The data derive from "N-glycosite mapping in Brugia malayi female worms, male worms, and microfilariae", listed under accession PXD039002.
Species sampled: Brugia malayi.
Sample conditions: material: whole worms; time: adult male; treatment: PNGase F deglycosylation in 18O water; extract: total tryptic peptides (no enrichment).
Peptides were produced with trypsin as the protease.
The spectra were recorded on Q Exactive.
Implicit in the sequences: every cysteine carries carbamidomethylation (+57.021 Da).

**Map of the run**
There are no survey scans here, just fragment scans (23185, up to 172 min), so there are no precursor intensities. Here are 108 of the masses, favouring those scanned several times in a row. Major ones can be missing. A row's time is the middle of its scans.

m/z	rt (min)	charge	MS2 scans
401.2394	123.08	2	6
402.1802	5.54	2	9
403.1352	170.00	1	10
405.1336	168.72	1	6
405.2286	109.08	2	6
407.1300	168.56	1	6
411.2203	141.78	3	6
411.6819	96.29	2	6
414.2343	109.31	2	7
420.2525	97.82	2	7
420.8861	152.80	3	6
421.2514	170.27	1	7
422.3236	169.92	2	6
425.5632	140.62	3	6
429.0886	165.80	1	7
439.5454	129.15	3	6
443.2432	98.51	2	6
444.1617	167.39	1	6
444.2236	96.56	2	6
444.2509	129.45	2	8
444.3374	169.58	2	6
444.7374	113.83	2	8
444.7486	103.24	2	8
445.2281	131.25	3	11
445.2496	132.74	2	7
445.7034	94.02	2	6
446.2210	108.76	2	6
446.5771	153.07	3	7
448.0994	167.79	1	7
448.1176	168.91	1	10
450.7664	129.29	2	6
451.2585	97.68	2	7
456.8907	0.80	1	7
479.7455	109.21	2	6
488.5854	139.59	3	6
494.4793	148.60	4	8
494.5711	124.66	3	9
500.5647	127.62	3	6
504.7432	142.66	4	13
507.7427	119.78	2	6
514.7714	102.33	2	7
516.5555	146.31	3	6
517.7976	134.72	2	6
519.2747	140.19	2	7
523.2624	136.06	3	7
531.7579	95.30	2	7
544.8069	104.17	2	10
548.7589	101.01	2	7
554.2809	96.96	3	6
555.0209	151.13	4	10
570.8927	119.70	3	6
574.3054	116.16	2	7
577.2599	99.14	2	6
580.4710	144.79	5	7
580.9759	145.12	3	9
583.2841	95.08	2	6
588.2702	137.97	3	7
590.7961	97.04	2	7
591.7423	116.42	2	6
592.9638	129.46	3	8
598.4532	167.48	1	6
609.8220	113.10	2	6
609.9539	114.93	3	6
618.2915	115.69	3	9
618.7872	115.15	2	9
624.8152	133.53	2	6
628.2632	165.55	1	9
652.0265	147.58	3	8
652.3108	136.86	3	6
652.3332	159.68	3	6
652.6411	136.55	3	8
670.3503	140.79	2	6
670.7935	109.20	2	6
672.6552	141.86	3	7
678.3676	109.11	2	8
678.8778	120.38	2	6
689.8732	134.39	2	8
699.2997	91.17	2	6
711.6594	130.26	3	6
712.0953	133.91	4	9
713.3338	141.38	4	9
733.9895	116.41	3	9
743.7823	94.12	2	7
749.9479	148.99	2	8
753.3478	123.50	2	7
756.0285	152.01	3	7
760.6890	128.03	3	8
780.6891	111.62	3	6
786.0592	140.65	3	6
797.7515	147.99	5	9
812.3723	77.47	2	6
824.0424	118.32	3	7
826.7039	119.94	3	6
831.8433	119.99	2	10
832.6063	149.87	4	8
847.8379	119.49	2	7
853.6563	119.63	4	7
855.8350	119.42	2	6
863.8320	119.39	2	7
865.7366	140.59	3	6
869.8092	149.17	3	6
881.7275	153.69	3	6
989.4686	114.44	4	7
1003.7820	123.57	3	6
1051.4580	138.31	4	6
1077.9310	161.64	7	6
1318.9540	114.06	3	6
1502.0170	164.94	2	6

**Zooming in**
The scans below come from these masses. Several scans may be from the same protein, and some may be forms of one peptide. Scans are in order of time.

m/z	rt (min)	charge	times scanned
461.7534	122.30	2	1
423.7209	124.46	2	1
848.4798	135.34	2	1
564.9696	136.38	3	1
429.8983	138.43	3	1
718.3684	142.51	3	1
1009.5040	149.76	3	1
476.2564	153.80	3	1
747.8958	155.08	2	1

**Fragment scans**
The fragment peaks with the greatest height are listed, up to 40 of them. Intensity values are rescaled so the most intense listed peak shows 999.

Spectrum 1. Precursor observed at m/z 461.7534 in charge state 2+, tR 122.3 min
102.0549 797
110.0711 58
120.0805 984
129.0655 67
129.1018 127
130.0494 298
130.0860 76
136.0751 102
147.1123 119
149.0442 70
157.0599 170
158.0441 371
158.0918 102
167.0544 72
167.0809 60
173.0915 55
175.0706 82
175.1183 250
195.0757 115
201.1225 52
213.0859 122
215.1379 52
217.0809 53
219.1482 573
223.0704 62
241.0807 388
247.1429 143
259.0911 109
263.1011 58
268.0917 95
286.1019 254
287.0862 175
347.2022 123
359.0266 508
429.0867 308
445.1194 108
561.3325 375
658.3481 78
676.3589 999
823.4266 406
Top hit: VFDTLTAR (near certain)
Peak assignments: 676.3589 y6, 120.0805 immonium F, 219.1482 a2, 823.4266 y7, 561.3325 y5, 175.1183 y1, 247.1429 b2, 347.2022 y3, 158.0918 y1-NH3, 658.3481 y6-H2O, 263.1011 internal FD, 173.0915 internal TA, 217.0809 internal DT, 215.1379 internal TL

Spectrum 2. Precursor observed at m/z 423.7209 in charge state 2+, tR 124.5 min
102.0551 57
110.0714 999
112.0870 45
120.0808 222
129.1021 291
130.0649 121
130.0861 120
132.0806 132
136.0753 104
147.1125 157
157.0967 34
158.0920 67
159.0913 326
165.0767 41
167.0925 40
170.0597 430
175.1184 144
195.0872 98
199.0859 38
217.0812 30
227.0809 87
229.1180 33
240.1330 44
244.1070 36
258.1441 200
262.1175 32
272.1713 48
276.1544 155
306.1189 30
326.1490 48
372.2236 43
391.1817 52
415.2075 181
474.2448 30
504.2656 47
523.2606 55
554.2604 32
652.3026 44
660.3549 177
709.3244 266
Top hit: WGVIDEK (near certain)
Peak assignments: 159.0913 immonium W, 129.1021 y1-H2O, 258.1441 y2-H2O, 415.2075 parent-NH3++, 660.3549 y6, 147.1125 y1, 276.1544 y2, 130.0861 y1-NH3, 102.0551 immonium E, 391.1817 y3, 504.2656 y4, 244.1070 b2

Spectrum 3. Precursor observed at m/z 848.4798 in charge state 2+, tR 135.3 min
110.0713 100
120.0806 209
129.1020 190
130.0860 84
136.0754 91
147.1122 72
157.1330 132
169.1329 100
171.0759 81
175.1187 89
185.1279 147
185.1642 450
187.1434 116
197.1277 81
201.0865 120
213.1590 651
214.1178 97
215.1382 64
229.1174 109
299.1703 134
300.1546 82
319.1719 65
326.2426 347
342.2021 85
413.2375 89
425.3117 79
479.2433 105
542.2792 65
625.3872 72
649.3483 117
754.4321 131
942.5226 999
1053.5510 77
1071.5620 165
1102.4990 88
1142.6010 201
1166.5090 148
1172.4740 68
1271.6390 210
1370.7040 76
Top hit: IVLVEAEPPVGLGSSTK (near certain)
Peak assignments: 942.5226 y10, 213.1590 b2, 185.1642 a2, 326.2426 b3, 1271.6390 y13, 1142.6010 y12, 129.1020 y1-H2O, 1071.5620 y11, 754.4321 b7, 201.0865 internal EA, 649.3483 y7, 229.1174 internal VE, 479.2433 y5, 169.1329 internal PV-CO, 413.2375 internal LVEA, 342.2021 internal LVE, 130.0860 y1-NH3, 300.1546 internal VEA, 197.1277 internal PV, 425.3117 b4, 1053.5510 y11-H2O, 1370.7040 y14, 625.3872 b6, 147.1122 y1

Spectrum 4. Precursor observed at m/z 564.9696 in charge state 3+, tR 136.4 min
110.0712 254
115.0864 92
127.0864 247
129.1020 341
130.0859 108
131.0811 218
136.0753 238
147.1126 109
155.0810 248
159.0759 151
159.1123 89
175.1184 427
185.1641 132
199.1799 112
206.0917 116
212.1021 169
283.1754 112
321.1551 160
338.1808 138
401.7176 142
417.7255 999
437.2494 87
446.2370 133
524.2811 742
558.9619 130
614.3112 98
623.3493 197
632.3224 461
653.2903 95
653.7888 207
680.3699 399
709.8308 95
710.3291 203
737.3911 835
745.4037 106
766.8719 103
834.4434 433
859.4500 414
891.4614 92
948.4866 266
Top hit: KTETTALGGPGGVSVYR (near certain)
Peak assignments: 417.7255 y8++, 737.3911 y7, 524.2811 y4, 632.3224 b6, 834.4434 y8, 175.1184 y1, 859.4500 b9, 680.3699 y6, 948.4866 y10, 155.0810 internal GP, 127.0864 internal GP-CO, 136.0753 immonium Y, 623.3493 y5, 212.1021 internal GGP, 321.1551 y2-NH3, 401.7176 b8++, 338.1808 y2, 446.2370 y9++, 558.9619 parent-H2O+++, 745.4037 b7, 614.3112 b6-H2O, 891.4614 y9, 437.2494 y3

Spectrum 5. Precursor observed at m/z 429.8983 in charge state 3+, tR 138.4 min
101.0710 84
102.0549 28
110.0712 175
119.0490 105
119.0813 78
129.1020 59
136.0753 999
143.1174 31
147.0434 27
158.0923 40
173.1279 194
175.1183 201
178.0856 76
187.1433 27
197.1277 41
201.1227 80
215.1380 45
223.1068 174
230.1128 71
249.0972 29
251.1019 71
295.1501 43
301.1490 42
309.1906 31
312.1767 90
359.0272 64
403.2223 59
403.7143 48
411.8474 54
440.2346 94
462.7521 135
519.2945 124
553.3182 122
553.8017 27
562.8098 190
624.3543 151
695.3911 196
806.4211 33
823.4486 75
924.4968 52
Top hit: YSLTQAALQHR (near certain)
Peak assignments: 136.0753 immonium Y, 175.1183 y1, 695.3911 y6, 173.1279 internal SL-CO, 562.8098 y10++, 110.0712 immonium H, 223.1068 a2, 624.3543 y5, 462.7521 y8++, 519.2945 y9++, 553.3182 y4, 440.2346 y3, 312.1767 y2, 101.0710 immonium Q, 201.1227 internal SL, 823.4486 y7, 251.1019 b2, 230.1128 internal TQ, 924.4968 y8, 403.7143 y7-NH3++, 215.1380 internal LT, 295.1501 y2-NH3, 301.1490 internal TQA, 197.1277 internal LT-H2O, 158.0923 y1-NH3, 806.4211 y7-NH3, 187.1433 internal LT-CO, 553.8017 y10-H2O++

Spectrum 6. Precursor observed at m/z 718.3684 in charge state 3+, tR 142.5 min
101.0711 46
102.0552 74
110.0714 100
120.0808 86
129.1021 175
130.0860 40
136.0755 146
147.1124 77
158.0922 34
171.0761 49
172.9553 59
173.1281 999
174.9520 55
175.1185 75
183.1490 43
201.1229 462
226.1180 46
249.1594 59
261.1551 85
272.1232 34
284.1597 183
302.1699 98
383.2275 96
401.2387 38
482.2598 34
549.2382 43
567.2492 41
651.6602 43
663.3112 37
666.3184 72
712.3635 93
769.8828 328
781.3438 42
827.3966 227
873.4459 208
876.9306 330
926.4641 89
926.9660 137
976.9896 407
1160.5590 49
Top hit: SITVVDPSTGSHVPIAEAMNK (very likely)
Peak assignments: 173.1281 a2, 201.1229 b2, 976.9896 y19++, 876.9306 y17++, 769.8828 y15++, 827.3966 y16++, 873.4459 y8, 284.1597 b3-H2O, 129.1021 y1-H2O, 926.9660 y18++ iso1, 110.0714 immonium H, 302.1699 b3, 383.2275 b4-H2O, 712.3635 parent-H2O+++, 926.4641 y18++, 261.1551 y2, 147.1124 y1, 102.0552 immonium E, 651.6602 y19+++, 567.2492 internal PSTGSH, 130.0860 y1-NH3, 401.2387 b4, 663.3112 y6, 272.1232 internal AEA, 482.2598 internal PIAEA

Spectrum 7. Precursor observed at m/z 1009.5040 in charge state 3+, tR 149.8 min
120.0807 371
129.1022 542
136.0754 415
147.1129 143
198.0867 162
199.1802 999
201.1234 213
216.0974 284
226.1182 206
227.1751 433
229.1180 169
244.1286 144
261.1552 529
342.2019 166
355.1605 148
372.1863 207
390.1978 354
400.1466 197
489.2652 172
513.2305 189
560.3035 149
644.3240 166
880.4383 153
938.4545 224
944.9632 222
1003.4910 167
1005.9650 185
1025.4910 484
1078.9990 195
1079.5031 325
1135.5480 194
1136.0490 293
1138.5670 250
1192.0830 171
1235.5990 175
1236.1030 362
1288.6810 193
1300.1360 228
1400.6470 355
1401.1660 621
Top hit: LIDSQSIIFRDPSTGEELSYNTAVENK (near certain)
Peak assignments: 199.1802 a2, 129.1022 y1-H2O, 261.1552 y2, 1025.4910 y9, 227.1751 b2, 136.0754 immonium Y, 120.0807 immonium F, 1236.1030 y22++ iso1, 1400.6470 y25++, 390.1978 y3, 1079.5031 y19++ iso1, 1136.0490 y20++ iso1, 216.0974 internal SQ, 1138.5670 y10, 938.4545 y8, 944.9632 b17++, 201.1234 internal SI, 372.1863 y3-H2O, 1078.9990 y19++, 1135.5480 y20++, 1288.6810 b11, 1235.5990 y22++, 489.2652 y4, 1192.0830 y21++, 229.1180 internal ID, 1003.4910 parent-H2O+++, 644.3240 b6, 342.2019 b3, 198.0867 internal SQ-H2O, 880.4383 b16++, 560.3035 y5, 244.1286 y2-NH3, 147.1129 y1

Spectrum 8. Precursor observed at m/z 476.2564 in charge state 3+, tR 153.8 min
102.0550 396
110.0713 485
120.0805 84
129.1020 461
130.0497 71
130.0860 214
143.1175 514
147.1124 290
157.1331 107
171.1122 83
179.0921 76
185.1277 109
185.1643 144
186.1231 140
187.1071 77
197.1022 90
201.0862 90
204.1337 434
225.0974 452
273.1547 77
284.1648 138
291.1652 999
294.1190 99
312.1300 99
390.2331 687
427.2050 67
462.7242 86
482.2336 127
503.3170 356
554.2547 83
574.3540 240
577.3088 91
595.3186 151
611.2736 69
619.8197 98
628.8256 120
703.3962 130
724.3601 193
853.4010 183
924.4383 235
Top hit: GLSHSLEEALVSGK (near certain)
Peak assignments: 291.1652 y3, 390.2331 y4, 143.1175 a2, 110.0713 immonium H, 129.1020 y1-H2O, 225.0974 internal SH, 204.1337 y2, 102.0550 immonium E, 503.3170 y5, 147.1124 y1, 574.3540 y6, 924.4383 b9, 130.0860 y1-NH3, 724.3601 b7, 853.4010 b8, 595.3186 b6, 186.1231 y2-H2O, 703.3962 y7, 482.2336 b5, 628.8256 y12++, 185.1277 internal AL, 157.1331 internal AL-CO, 312.1300 internal SHS, 294.1190 internal SHS-H2O, 619.8197 y12-H2O++, 577.3088 b6-H2O, 197.1022 internal SH-CO, 201.0862 internal EA, 462.7242 b9++, 171.1122 b2, 273.1547 y3-H2O, 187.1071 y2-NH3, 427.2050 b8++

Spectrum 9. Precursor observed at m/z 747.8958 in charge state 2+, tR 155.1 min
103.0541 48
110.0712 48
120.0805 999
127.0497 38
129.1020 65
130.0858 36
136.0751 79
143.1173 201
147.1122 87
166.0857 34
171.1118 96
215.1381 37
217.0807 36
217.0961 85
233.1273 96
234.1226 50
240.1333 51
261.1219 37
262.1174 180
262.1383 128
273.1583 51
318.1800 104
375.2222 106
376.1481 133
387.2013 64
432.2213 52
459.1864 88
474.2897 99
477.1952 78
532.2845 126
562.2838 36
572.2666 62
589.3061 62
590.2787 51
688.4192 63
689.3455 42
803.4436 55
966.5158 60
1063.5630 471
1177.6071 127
Top hit: GLFNPYDTIVLDK (near certain)
Peak assignments: 120.0805 immonium F, 1063.5630 y9, 143.1173 a2, 262.1174 internal FN, 376.1481 internal PYD, 262.1383 y2, 1177.6071 y10, 532.2845 y9++, 375.2222 y3, 318.1800 b3, 474.2897 y4, 233.1273 internal PY-CO, 171.1118 b2, 147.1122 y1, 136.0751 immonium Y, 477.1952 internal PYDT, 129.1020 y1-H2O, 688.4192 y6, 589.3061 y10++, 966.5158 y8, 803.4436 y7, 432.2213 b4, 590.2787 internal PYDTI, 234.1226 internal FN-CO, 689.3455 internal PYDTIV, 261.1219 internal PY, 215.1381 internal TI, 130.0858 y1-NH3, 217.0807 internal DT

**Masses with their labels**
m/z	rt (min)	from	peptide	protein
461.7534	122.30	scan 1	VFDTLTAR	Calponin-homology (CH) domain-containing protein (A0A4E9FH07)
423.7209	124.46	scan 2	WGVIDEK	Calponin-homology (CH) domain-containing protein (A0A4E9FH07)
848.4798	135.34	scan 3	IVLVEAEPPVGLGSSTK	Calponin-homology (CH) domain-containing protein (A0A4E9FH07)
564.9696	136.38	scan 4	KTETTALGGPGGVSVYR	Calponin-homology (CH) domain-containing protein (A0A4E9FH07)
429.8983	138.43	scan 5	YSLTQAALQHR	Calponin-homology (CH) domain-containing protein (A0A4E9FH07)
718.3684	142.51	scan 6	SITVVDPSTGSHVPIAEAMNK	Calponin-homology (CH) domain-containing protein (A0A4E9FH07)
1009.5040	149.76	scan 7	LIDSQSIIFRDPSTGEELSYNTAVENK	Calponin-homology (CH) domain-containing protein (A0A4E9FH07)
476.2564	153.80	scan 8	GLSHSLEEALVSGK	Calponin-homology (CH) domain-containing protein (A0A4E9FH07)
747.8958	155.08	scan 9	GLFNPYDTIVLDK	Calponin-homology (CH) domain-containing protein (A0A4E9FH07)

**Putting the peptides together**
- Scans 1, 2, 3, 4, 5, 6, 7, 8 and 9: 9 peptides of Calponin-homology (CH) domain-containing protein (Bm7639, A0A4E9FH07). These scans cover residues 2377-2393, 2451-2471, 2497-2513, 2579-2586, 2596-2602, 2615-2625, 2704-2716, 2764-2777 and 2803-2829 of its 3649 residues.